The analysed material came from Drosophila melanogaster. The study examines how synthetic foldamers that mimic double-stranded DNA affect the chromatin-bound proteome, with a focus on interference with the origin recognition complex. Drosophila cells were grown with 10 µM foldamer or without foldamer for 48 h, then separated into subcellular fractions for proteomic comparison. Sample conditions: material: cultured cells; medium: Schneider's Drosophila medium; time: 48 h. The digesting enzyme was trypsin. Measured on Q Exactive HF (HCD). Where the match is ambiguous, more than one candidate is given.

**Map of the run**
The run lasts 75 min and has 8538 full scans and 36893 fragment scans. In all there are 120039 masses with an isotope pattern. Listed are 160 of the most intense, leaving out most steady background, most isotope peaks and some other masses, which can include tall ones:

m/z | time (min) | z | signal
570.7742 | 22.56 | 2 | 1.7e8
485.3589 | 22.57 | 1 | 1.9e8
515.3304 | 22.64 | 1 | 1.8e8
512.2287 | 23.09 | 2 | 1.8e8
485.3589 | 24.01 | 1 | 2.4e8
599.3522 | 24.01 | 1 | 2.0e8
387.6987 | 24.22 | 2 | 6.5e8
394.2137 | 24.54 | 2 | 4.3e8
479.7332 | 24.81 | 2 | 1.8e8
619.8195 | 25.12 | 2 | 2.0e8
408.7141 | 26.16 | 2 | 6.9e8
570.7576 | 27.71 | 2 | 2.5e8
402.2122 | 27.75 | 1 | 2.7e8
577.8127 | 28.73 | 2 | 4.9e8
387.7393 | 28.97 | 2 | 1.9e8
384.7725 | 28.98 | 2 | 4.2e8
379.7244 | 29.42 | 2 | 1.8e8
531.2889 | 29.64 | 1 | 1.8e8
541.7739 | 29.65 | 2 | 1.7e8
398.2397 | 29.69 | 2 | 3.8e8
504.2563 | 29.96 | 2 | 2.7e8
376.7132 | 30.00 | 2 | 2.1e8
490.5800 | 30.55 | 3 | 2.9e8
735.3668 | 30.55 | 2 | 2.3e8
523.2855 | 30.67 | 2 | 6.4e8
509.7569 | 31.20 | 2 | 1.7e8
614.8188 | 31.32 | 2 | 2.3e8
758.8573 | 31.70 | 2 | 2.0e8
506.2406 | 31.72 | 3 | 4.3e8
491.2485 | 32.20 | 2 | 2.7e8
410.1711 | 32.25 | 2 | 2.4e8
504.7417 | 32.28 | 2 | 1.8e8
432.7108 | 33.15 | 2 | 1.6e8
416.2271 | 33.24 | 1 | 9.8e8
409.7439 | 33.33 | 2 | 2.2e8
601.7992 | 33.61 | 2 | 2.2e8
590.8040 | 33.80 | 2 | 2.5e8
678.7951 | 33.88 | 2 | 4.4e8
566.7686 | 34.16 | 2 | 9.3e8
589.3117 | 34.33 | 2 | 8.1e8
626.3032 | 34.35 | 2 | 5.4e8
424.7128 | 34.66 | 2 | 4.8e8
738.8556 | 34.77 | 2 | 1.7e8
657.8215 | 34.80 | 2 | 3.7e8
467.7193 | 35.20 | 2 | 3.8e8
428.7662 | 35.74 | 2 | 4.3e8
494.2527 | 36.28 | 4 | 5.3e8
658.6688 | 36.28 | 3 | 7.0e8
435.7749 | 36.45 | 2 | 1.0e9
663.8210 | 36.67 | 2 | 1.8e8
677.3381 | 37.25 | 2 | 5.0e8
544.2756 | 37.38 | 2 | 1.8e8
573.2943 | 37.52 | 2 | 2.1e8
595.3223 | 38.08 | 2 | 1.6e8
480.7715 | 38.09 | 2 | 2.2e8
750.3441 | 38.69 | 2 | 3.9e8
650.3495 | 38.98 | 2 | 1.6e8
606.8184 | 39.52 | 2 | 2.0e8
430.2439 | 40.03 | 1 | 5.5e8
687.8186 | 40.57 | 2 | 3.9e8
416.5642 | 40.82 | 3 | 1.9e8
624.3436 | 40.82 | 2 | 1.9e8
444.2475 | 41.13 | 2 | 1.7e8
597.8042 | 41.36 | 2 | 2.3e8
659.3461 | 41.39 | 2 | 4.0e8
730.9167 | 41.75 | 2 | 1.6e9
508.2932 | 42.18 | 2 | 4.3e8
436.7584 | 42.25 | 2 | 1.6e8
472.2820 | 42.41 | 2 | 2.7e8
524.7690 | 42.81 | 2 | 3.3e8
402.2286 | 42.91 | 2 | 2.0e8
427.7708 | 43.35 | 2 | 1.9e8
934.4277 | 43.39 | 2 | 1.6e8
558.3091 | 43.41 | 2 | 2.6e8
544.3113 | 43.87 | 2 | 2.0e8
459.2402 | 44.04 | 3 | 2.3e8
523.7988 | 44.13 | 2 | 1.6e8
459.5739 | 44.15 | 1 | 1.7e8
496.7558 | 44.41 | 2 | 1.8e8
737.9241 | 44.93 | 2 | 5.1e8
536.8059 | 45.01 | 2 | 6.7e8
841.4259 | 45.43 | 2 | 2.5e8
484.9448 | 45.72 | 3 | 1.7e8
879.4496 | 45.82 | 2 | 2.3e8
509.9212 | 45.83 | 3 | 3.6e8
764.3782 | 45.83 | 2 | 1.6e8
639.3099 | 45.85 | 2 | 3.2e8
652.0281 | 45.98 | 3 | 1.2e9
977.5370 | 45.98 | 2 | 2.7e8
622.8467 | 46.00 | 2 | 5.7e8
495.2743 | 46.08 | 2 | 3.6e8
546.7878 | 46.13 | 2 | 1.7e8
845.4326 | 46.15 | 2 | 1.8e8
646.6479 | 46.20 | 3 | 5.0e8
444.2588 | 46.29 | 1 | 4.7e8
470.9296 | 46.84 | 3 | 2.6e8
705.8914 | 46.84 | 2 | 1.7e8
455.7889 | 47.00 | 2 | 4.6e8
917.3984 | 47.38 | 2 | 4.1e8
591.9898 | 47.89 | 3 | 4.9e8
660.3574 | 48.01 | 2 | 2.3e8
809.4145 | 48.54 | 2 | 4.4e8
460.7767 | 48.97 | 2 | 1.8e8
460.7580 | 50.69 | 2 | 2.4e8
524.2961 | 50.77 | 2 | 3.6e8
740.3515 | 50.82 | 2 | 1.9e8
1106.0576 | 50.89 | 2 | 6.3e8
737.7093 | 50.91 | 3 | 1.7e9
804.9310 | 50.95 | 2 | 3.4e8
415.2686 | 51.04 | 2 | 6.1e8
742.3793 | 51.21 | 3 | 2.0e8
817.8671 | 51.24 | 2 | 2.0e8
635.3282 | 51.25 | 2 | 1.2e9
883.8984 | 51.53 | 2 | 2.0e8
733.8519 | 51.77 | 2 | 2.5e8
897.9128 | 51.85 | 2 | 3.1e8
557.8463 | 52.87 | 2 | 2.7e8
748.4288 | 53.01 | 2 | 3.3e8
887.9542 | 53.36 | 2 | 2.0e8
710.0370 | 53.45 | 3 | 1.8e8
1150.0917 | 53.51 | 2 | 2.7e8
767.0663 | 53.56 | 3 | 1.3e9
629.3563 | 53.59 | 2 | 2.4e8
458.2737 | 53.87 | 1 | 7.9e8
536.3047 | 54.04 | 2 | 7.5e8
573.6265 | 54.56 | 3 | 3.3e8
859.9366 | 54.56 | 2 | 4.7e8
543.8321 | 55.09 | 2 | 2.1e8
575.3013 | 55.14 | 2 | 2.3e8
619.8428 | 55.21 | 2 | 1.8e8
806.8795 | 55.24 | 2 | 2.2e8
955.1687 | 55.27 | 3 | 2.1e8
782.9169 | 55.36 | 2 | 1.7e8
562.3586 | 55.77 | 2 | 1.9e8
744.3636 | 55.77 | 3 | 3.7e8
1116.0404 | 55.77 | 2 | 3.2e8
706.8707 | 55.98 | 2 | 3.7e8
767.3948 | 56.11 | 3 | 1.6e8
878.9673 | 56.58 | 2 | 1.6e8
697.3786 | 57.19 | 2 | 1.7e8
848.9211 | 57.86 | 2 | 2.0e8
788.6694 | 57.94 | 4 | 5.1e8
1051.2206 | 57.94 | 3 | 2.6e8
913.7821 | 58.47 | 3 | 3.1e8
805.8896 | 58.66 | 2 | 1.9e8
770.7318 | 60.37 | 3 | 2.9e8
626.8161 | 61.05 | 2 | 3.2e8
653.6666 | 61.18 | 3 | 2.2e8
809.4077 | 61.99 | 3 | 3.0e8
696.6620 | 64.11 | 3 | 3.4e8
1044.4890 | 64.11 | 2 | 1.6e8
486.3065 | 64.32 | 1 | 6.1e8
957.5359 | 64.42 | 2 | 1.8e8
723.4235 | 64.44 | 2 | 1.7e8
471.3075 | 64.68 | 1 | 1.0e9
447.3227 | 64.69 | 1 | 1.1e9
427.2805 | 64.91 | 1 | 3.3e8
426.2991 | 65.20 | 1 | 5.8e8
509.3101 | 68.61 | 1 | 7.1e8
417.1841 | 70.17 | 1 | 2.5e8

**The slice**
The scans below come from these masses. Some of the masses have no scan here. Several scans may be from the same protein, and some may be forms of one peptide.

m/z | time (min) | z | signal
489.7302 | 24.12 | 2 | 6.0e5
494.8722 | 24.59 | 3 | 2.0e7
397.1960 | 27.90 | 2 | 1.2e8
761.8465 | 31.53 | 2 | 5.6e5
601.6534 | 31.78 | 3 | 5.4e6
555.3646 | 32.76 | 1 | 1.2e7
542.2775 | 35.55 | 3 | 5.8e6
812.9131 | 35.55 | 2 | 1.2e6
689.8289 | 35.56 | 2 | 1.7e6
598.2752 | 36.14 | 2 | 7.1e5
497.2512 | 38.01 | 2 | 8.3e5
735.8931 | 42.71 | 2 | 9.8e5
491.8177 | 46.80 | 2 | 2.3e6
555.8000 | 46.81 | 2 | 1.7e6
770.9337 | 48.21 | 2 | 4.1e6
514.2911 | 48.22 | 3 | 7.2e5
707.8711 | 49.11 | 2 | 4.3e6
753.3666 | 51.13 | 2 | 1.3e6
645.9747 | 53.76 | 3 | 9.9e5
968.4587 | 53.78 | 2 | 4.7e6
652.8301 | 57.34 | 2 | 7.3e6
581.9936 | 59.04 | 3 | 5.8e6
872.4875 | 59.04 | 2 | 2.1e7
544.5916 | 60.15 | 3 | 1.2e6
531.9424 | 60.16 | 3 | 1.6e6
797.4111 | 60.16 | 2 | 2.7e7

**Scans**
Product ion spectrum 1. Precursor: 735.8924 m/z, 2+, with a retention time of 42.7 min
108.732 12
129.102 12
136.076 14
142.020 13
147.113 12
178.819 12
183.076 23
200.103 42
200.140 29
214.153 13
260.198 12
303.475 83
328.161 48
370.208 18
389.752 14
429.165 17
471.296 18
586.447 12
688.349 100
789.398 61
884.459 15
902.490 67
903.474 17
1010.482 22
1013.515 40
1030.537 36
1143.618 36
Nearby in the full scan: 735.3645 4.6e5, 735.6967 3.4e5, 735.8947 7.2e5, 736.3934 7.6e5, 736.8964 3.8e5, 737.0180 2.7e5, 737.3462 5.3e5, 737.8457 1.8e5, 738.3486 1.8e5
What it could be:
  AQQLQLTPESDLK (0.99)
Protein: Importin beta11 (Impbeta11, Q7K0Q2)
Fragment matches:
mz,ion
129.102,y1-H2O
147.113,y1
183.076,b2-NH3
200.103,b2
260.198,y2
328.161,b3
370.208,internal QQL
688.349,y6
789.398,y7
902.490,y8
1013.515,y9-NH3
1030.537,y9
1143.618,y10

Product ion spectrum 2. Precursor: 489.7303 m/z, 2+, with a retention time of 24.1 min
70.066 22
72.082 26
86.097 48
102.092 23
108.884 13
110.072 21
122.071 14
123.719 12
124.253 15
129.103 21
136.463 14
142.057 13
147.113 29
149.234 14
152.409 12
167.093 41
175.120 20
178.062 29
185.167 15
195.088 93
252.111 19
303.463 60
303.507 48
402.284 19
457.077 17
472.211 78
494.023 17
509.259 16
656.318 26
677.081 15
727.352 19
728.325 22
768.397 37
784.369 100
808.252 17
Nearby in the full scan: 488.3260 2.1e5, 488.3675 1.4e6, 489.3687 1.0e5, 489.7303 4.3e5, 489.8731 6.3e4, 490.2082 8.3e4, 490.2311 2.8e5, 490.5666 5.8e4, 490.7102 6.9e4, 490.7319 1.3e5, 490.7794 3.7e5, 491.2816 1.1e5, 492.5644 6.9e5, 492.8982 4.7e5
What it could be:
  GHGAFYNGR (0.98)
Protein: Inositol-1-monophosphatase (Dmel\CG9391, Q7KTW5)
Fragment matches:
mz,ion
110.072,immonium H
167.093,a2
175.120,y1
195.088,b2
252.111,b3
656.318,y5
727.352,y6
784.369,y7

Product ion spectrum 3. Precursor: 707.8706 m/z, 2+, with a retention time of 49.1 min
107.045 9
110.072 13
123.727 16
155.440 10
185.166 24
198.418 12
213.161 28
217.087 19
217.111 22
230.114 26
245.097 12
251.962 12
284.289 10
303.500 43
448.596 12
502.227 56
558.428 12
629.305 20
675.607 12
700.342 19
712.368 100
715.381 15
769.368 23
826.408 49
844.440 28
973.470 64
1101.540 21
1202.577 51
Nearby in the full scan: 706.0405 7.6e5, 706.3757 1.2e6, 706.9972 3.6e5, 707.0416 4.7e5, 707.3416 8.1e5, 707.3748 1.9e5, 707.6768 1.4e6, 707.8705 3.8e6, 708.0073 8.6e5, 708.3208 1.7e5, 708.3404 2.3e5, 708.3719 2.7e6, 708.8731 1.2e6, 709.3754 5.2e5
What it could be:
  VLTQFNPLPRDD (0.99)
Protein: Inositol-1-monophosphatase (Dmel\CG9391, Q7KTW5)
Fragment matches:
mz,ion
185.166,a2
213.161,b2
230.114,internal TQ
502.227,y4
712.368,y6
826.408,y7
973.470,y8
1101.540,y9
1202.577,y10

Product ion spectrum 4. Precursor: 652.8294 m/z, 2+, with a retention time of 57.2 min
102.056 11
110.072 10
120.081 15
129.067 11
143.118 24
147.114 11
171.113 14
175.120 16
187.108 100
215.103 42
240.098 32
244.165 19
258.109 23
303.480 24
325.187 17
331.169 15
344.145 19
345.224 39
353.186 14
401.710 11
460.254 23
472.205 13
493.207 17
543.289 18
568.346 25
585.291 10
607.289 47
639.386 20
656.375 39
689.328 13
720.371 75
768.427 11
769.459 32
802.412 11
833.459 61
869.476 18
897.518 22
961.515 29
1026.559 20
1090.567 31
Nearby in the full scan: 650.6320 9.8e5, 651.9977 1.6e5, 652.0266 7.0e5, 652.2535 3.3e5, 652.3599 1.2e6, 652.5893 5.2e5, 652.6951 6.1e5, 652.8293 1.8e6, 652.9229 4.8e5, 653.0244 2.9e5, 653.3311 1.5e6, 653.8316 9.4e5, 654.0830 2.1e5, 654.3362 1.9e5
What it could be:
  DVEQLLM(ox)DGIR (0.99)
Protein: Inositol-1-monophosphatase (Dmel\CG9391, Q7KTW5)
Fragment matches:
mz,ion
102.056,immonium E
175.120,y1
187.108,a2
215.103,b2
240.098,internal EQ-H2O
258.109,internal EQ
344.145,b3
345.224,y3
460.254,y4
472.205,b4
543.289,y5-CH4SO
585.291,b5
607.289,y5
656.375,y6-CH4SO
720.371,y6
769.459,y7-CH4SO
833.459,y7
897.518,y8-CH4SO
961.515,y8
1026.559,y9-CH4SO
1090.567,y9
Another precursor seems to contribute: VAPEEHPVLLTEAPLNPK (3+, m/z 652.03): y1 147.114, b2 171.113, y2 244.165, y5 568.346, y6 639.386, y7 768.427, y8 869.476

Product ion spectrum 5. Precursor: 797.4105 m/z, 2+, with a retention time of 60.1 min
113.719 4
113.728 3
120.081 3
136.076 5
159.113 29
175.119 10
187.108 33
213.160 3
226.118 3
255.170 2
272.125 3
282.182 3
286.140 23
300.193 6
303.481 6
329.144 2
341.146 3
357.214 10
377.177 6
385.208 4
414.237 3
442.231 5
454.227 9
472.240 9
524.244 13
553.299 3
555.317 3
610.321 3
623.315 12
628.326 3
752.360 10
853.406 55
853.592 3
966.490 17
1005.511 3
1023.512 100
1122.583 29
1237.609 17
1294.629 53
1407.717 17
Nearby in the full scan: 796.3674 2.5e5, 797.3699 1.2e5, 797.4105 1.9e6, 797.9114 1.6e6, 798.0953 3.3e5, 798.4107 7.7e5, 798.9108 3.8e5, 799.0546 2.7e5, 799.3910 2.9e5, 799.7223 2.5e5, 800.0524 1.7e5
What it could be:
  SVLGDVGITEVFSDR (0.99)
Protein: Alpha-1-antiproteinase (SERPINA1, P34955, Bos taurus), a common contaminant
Fragment matches:
mz,ion
120.081,immonium F
159.113,a2
175.119,y1
187.108,b2
213.160,internal VL
272.125,internal GDV
282.182,b3-H2O
286.140,internal LGD
300.193,b3
329.144,internal GDVG
357.214,b4
377.177,y3
385.208,internal VLGD
454.227,b5-H2O
472.240,b5
524.244,y4
553.299,b6-H2O
610.321,b7-H2O
623.315,y5
628.326,b7
752.360,y6
853.406,y7
966.490,y8
1023.512,y9
1122.583,y10
1237.609,y11
1294.629,y12
1407.717,y13

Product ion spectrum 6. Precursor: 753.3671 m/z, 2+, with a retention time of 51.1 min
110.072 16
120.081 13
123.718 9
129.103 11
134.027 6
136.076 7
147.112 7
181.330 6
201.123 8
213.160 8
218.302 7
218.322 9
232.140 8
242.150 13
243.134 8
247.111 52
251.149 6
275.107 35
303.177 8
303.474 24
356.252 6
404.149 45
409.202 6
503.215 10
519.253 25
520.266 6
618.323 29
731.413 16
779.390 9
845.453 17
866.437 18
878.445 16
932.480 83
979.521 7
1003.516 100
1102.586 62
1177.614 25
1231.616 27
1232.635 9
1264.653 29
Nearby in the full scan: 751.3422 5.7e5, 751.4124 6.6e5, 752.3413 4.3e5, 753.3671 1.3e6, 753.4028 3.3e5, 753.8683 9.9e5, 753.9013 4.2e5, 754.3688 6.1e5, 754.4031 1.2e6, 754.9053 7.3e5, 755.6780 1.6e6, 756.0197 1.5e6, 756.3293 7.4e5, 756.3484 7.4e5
What it could be:
  C[+58.0055]LEVASNLVSEAGR (0.90)
Protein: Inositol-1-monophosphatase (Dmel\CG9391, Q7KTW5)
Fragment matches:
mz,ion
134.027,a1
213.160,internal LV
232.140,y2
243.134,internal LE
247.111,a2
275.107,b2
303.177,y3
404.149,b3
503.215,b4
519.253,y5
618.323,y6
731.413,y7
845.453,y8
932.480,y9
1003.516,y10
1102.586,y11

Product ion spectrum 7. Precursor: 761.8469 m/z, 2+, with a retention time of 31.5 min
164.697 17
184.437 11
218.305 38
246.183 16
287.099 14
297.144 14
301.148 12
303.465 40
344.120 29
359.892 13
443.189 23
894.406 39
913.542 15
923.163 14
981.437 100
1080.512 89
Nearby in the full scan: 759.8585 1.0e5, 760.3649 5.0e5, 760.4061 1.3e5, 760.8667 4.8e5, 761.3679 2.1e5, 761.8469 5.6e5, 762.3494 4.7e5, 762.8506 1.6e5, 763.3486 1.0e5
What it could be:
  GGGGDVVSSTEDSEVK (0.90)
Protein: Importin beta11 (Impbeta11, Q7K0Q2)
Fragment matches:
mz,ion
246.183,y2
287.099,internal GGGD
344.120,b5
443.189,b6
894.406,y8
981.437,y9
1080.512,y10

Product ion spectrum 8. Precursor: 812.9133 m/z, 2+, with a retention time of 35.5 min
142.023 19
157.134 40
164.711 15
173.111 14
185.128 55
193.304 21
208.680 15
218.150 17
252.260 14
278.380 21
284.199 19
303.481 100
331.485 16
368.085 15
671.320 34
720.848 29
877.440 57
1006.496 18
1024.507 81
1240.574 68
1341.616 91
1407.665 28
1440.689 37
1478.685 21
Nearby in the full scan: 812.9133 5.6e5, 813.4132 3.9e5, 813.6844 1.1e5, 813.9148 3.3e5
What it could be:
  ALVTSEFGTTRDEAK (0.99)
Protein: Inositol-1-monophosphatase (Dmel\CG9391, Q7KTW5)
Fragment matches:
mz,ion
157.134,a2
185.128,b2
218.150,y2
284.199,b3
671.320,y12++
720.848,y13++
877.440,y8
1006.496,y9-H2O
1024.507,y9
1240.574,y11
1341.616,y12
1407.665,b13
1440.689,y13
1478.685,b14

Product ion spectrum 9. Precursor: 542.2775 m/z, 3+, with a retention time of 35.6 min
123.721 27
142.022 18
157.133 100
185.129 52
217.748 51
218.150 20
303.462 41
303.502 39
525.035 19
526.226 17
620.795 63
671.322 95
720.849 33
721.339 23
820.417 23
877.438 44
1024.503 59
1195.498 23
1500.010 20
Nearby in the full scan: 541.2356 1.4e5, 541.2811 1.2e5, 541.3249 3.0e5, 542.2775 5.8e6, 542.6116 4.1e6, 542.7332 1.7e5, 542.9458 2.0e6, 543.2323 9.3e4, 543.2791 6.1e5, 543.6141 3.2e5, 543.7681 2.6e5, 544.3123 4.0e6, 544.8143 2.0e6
Same neutral mass as scan 8, at another charge and at about the same time. Recurring here: that scan's b2, y2, y8, y9, y12++ and y13++.
What it could be:
  ALVTSEFGTTRDEAK (0.99)
Protein: Inositol-1-monophosphatase (Dmel\CG9391, Q7KTW5)
Fragment matches:
mz,ion
157.133,a2
185.129,b2
218.150,y2
620.795,y11++
671.322,y12++
720.849,y13++
820.417,y7
877.438,y8
1024.503,y9

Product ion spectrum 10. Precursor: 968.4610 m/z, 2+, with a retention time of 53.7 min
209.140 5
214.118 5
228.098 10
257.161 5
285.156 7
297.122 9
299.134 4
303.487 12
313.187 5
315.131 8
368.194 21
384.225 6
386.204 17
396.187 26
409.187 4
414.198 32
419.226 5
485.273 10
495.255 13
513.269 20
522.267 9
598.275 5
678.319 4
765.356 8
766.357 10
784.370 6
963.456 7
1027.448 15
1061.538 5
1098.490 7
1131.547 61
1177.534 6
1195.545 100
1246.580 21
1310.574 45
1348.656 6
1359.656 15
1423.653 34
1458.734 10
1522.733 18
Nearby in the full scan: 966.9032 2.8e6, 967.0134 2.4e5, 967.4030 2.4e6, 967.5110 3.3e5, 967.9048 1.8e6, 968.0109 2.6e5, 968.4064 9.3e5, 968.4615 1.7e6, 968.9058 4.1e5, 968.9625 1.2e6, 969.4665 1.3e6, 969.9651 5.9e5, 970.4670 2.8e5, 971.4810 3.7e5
What it could be:
  EAGGVVIDPAGGEFDIM(ox)SR (0.99)
Protein: Inositol-1-monophosphatase (Dmel\CG9391, Q7KTW5)
Fragment matches:
mz,ion
214.118,internal GGV
285.156,internal AGGV
297.122,b4-H2O
313.187,internal GGVV
315.131,b4
386.204,a5
396.187,b5-H2O
409.187,y3
414.198,b5
485.273,a6
495.255,b6-H2O
513.269,b6
522.267,y4
598.275,y11++
766.357,y6-H2O
784.370,y6
963.456,y9-CH4SO
1027.448,y9
1098.490,y10
1131.547,y11-CH4SO
1177.534,y11-H2O
1195.545,y11
1246.580,y12-CH4SO
1310.574,y12
1359.656,y13-CH4SO
1423.653,y13
1458.734,y14-CH4SO
1522.733,y14

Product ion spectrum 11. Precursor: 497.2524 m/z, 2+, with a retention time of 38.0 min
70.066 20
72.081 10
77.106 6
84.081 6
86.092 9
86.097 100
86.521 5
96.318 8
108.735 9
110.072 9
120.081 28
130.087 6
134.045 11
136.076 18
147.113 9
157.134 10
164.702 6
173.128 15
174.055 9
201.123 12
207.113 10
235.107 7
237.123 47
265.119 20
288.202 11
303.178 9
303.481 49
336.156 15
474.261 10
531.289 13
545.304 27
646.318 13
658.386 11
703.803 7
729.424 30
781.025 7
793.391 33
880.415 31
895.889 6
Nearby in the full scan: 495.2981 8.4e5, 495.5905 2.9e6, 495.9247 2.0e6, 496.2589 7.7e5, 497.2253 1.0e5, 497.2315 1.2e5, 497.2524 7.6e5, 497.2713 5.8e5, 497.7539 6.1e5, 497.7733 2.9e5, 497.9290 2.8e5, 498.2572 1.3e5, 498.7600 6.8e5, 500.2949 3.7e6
What it could be:
  ISFDEVQR (0.99)
Protein: Sarcolemmal membrane-associated protein (CG17494-RB, B5RJH6)
Fragment matches:
mz,ion
72.081,immonium V
86.097,immonium L/I
120.081,immonium F
173.128,a2
201.123,b2
303.178,y2
531.289,y4
646.318,y5
793.391,y6
880.415,y7

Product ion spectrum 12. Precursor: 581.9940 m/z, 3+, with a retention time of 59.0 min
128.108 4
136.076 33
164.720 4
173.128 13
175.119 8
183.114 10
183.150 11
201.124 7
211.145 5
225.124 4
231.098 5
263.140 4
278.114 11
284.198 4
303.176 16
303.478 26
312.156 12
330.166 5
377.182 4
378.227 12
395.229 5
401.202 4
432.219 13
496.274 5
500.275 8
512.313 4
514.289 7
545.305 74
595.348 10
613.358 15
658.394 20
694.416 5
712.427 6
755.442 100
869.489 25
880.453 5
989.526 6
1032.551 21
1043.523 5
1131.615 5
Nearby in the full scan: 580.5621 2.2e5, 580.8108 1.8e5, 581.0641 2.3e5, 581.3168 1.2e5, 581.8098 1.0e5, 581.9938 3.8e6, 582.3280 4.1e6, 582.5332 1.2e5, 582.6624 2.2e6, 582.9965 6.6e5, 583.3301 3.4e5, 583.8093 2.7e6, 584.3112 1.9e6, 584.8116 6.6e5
What it could be:
  VTELGLVYNPILEQR (0.99)
Protein: Inositol-1-monophosphatase (Dmel\CG9391, Q7KTW5)
Fragment matches:
mz,ion
136.076,immonium Y
173.128,a2
175.119,y1
183.114,b2-H2O
183.150,internal PI-CO
201.124,b2
211.145,internal PI
231.098,internal TE
263.140,internal VY
278.114,internal YN
284.198,internal LGL
303.176,y2
312.156,b3-H2O
330.166,b3
377.182,internal VYN
378.227,y6++
401.202,internal TELG
432.219,y3
500.275,b5
545.305,y4
595.348,b6-H2O
613.358,b6
658.394,y5
694.416,b7-H2O
712.427,b7
755.442,y6
869.489,y7
989.526,b9
1032.551,y8
1131.615,y9

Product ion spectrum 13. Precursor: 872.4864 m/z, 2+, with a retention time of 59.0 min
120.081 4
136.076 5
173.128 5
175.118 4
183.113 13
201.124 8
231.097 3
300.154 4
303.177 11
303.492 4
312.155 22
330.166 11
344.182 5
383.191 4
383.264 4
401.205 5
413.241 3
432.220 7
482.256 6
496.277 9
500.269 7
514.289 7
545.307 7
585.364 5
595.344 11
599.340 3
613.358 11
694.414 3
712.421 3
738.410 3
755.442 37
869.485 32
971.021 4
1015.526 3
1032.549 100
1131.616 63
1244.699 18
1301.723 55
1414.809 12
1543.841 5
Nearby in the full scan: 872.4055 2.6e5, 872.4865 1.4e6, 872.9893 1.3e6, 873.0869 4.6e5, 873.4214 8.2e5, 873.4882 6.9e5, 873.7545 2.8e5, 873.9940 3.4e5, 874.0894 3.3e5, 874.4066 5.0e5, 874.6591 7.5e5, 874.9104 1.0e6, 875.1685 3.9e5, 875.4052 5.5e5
Same neutral mass as scan 12, at another charge and at about the same time. The peaks in common include scan 12's y1, y2, y3, y4, y6, y7, y8 and y9.
What it could be:
  VTELGLVYNPILEQR (0.99)
Protein: Inositol-1-monophosphatase (Dmel\CG9391, Q7KTW5)
Fragment matches:
mz,ion
136.076,immonium Y
173.128,a2
175.118,y1
183.113,b2-H2O
201.124,b2
231.097,internal TE
300.154,internal ELG
303.177,y2
312.155,b3-H2O
330.166,b3
344.182,internal TEL
383.264,internal LGLV
401.205,internal TELG
413.241,internal ELGL
432.220,y3
482.256,b5-H2O
500.269,b5
545.307,y4
585.364,a6
595.344,b6-H2O
613.358,b6
694.414,b7-H2O
712.421,b7
738.410,y6-NH3
755.442,y6
869.485,y7
1015.526,y8-NH3
1032.549,y8
1131.616,y9
1244.699,y10
1301.723,y11
1414.809,y12
1543.841,y13

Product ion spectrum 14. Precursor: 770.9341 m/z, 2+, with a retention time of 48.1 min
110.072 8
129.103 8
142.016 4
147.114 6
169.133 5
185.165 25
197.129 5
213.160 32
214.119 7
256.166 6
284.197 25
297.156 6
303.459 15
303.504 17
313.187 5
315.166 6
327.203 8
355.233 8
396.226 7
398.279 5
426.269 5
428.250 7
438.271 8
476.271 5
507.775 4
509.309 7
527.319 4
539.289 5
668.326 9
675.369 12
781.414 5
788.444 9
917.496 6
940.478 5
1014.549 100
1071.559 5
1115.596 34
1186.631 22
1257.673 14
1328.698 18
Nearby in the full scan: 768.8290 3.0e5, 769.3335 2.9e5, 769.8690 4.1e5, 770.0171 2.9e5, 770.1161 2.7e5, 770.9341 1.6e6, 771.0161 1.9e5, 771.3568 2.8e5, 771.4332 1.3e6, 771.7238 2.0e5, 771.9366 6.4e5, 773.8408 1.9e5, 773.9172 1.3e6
What it could be:
  VLAAATPELAQEISK (0.99)
Protein: Inositol-1-monophosphatase (Dmel\CG9391, Q7KTW5)
Fragment matches:
mz,ion
129.103,y1-H2O
147.114,y1
185.165,a2
213.160,b2
214.119,internal AAA
256.166,internal LAA
284.197,b3
313.187,internal LAQ
315.166,internal AAAT
327.203,internal LAAA
355.233,b4
398.279,a5
426.269,b5
476.271,y4
507.775,y9++
509.309,b6-H2O
527.319,b6
668.326,internal PELAQE
675.369,y6
788.444,y7
917.496,y8
1014.549,y9
1115.596,y10
1186.631,y11
1257.673,y12
1328.698,y13

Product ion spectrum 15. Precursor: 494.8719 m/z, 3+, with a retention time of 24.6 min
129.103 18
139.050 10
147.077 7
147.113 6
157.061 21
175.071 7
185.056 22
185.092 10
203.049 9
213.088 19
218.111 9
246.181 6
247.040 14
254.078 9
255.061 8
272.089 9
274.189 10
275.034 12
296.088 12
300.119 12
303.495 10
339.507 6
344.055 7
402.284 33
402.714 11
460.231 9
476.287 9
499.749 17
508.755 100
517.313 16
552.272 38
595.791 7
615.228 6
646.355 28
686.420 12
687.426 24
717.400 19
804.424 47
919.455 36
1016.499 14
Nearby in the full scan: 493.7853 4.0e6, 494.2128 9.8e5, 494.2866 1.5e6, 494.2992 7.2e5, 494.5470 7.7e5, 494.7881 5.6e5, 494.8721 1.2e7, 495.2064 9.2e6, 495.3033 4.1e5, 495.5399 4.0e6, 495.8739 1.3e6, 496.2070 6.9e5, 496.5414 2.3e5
What it could be: not identified

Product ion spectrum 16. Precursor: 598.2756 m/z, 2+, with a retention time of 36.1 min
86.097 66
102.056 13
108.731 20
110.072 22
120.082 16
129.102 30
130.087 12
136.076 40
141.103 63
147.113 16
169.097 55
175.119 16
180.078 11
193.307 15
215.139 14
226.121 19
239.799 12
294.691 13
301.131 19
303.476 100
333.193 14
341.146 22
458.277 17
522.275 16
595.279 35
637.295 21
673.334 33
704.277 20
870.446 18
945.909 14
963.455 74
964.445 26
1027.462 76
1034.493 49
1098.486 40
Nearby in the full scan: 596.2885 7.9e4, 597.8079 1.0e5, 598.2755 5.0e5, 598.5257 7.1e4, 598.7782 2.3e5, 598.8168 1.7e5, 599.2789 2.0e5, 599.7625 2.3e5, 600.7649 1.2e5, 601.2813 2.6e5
Compared with scan 10, this peptide measures about 740.37 Da lighter. The peaks in common include scan 10's y4, y9 and y10.
What it could be:
  PAGGEFDIM(ox)SR (0.99)
Protein: Inositol-1-monophosphatase (Dmel\CG9391, Q7KTW5)
Fragment matches:
mz,ion
86.097,immonium L/I
102.056,immonium E
120.082,immonium F
141.103,a2
169.097,b2
175.119,y1
226.121,b3
458.277,y4-CH4SO
522.275,y4
637.295,y5
963.455,y9-CH4SO
1027.462,y9
1034.493,y10-CH4SO
1098.486,y10

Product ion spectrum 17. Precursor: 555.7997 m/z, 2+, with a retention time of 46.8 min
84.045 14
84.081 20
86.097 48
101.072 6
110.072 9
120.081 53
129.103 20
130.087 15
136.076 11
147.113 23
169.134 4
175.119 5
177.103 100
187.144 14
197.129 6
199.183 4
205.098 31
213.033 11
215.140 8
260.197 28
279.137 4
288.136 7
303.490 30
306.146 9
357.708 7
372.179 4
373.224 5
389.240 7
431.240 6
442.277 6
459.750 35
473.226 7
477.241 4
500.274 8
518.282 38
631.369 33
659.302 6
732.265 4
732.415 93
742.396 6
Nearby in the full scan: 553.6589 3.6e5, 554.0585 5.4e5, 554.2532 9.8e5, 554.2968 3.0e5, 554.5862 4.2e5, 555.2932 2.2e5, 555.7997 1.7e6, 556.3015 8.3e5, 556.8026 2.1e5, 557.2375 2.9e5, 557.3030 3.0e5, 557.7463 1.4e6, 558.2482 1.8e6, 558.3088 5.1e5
What it could be: unassigned

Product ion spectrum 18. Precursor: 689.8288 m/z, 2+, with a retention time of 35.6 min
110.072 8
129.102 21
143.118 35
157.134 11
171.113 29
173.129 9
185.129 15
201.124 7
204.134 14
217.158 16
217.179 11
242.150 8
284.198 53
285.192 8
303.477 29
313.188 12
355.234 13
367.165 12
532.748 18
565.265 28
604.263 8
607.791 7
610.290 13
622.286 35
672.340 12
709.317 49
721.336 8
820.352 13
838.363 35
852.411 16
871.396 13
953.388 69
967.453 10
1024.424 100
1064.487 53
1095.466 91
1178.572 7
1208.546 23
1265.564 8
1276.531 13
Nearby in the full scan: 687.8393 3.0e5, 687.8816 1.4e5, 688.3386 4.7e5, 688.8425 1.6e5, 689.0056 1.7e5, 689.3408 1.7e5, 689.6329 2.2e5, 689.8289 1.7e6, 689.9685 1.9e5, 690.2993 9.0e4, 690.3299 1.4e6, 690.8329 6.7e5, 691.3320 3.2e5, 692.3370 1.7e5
What it could be:
  LSNPDLEEGNYK (0.90)
Protein: Sarcolemmal membrane-associated protein (CG17494-RB, B5RJH6)
Fragment matches:
mz,ion
129.102,y1-H2O
173.129,a2
201.124,b2
532.748,y9++
610.290,y5
852.411,y7
967.453,y8
1064.487,y9
1265.564,y11

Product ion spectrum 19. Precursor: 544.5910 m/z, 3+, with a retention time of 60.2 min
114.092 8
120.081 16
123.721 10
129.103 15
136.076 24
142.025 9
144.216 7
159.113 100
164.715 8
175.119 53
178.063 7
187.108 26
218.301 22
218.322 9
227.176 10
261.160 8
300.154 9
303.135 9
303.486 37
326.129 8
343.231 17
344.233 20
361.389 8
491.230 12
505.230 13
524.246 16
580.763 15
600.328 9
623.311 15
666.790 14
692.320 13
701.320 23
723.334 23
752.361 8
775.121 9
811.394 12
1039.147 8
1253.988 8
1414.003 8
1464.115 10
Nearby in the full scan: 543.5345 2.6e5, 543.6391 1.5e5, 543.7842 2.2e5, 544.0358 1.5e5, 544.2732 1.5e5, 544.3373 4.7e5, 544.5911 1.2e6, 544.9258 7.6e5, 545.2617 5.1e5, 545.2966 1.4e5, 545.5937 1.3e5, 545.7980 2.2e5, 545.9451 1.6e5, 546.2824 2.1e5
What it could be:
  SVLGDVGITEVFSDR with a calcium ion in place of two protons (+37.947 Da) (unlocalised) (0.40)
  another sequence or form (0.60)
Protein: Alpha-1-antiproteinase (SERPINA1, P34955, Bos taurus), a common contaminant, if the peptide is right
Fragment matches:
mz,ion
120.081,immonium F
159.113,a2
175.119,y1
187.108,b2
524.246,y4
580.763,y10++
623.311,y5
666.790,y12++
723.334,y13++

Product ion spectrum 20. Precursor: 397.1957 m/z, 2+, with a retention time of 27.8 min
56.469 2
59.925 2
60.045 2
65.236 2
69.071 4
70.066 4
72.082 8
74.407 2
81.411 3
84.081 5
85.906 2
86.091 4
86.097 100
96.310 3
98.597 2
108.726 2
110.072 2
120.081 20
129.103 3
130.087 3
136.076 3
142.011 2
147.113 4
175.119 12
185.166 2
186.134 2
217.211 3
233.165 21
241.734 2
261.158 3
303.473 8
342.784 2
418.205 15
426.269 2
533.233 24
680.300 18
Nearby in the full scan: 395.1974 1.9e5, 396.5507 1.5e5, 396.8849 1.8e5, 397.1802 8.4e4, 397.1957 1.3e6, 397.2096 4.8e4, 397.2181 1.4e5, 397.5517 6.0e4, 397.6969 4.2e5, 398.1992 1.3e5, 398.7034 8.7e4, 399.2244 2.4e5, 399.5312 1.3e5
What it could be:
  IFDAGDR (0.45)
  LFDAGDR (0.45)
Protein: Importin beta11 (Impbeta11, Q7K0Q2)
Fragment matches, taking the likeliest candidate:
mz,ion
86.097,immonium L/I
120.081,immonium F
175.119,y1
233.165,a2
261.158,b2
418.205,y4
533.233,y5
680.300,y6

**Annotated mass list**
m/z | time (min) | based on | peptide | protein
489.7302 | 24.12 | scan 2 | GHGAFYNGR | Inositol-1-monophosphatase (Q7KTW5)
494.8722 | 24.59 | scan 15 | unknown | -
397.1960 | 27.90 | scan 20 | IFDAGDR (I or L uncertain) | Impbeta11
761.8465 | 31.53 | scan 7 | GGGGDVVSSTEDSEVK | Impbeta11
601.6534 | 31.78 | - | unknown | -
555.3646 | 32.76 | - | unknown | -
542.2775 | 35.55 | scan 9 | ALVTSEFGTTRDEAK | Inositol-1-monophosphatase (Q7KTW5)
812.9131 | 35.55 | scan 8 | ALVTSEFGTTRDEAK | Inositol-1-monophosphatase (Q7KTW5)
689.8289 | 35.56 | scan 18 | LSNPDLEEGNYK | Sarcolemmal membrane-associated protein (B5RJH6)
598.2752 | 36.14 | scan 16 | PAGGEFDIM(ox)SR | Inositol-1-monophosphatase (Q7KTW5)
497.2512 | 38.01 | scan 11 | ISFDEVQR | Sarcolemmal membrane-associated protein (B5RJH6)
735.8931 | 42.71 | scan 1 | AQQLQLTPESDLK | Impbeta11
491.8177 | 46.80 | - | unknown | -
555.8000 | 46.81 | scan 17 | unknown | -
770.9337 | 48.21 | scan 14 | VLAAATPELAQEISK | Inositol-1-monophosphatase (Q7KTW5)
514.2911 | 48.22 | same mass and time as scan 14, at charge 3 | VLAAATPELAQEISK | Inositol-1-monophosphatase (Q7KTW5)
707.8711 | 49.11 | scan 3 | VLTQFNPLPRDD | Inositol-1-monophosphatase (Q7KTW5)
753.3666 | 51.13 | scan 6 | C[+58.0055]LEVASNLVSEAGR | Inositol-1-monophosphatase (Q7KTW5)
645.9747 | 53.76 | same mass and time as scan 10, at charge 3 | EAGGVVIDPAGGEFDIM(ox)SR | Inositol-1-monophosphatase (Q7KTW5)
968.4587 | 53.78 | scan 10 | EAGGVVIDPAGGEFDIM(ox)SR | Inositol-1-monophosphatase (Q7KTW5)
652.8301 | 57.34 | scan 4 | DVEQLLM(ox)DGIR | Inositol-1-monophosphatase (Q7KTW5)
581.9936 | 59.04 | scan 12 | VTELGLVYNPILEQR | Inositol-1-monophosphatase (Q7KTW5)
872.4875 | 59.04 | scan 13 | VTELGLVYNPILEQR | Inositol-1-monophosphatase (Q7KTW5)
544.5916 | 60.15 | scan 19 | SVLGDVGITEVFSDR with a calcium ion in place of two protons (+37.947 Da); the site is not settled (only a guess) | SERPINA1 of Bos taurus, a contaminant, if the peptide is right
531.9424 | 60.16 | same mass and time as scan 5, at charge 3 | SVLGDVGITEVFSDR | SERPINA1 of Bos taurus, a contaminant
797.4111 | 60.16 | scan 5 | SVLGDVGITEVFSDR | SERPINA1 of Bos taurus, a contaminant

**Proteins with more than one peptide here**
- Scans 1, 7 and 20: 3 peptides of Importin beta11 (Impbeta11, Q7K0Q2). These scans cover residues 67-82, 347-353 and 482-494 of its 1075 residues.
- Scans 2, 3, 4, 6, 8, 9, 10, 12, 13, 14 and 16: 9 peptides of Inositol-1-monophosphatase (Dmel\CG9391, Q7KTW5). These scans cover residues 10-23, 51-61, 119-133, 139-147, 160-174, 232-250 and 252-278 of its 278 residues.
- Scans 11 and 18: 2 peptides of Sarcolemmal membrane-associated protein (CG17494-RB, B5RJH6). These scans cover residues 382-389 and 652-663 of its 927 residues.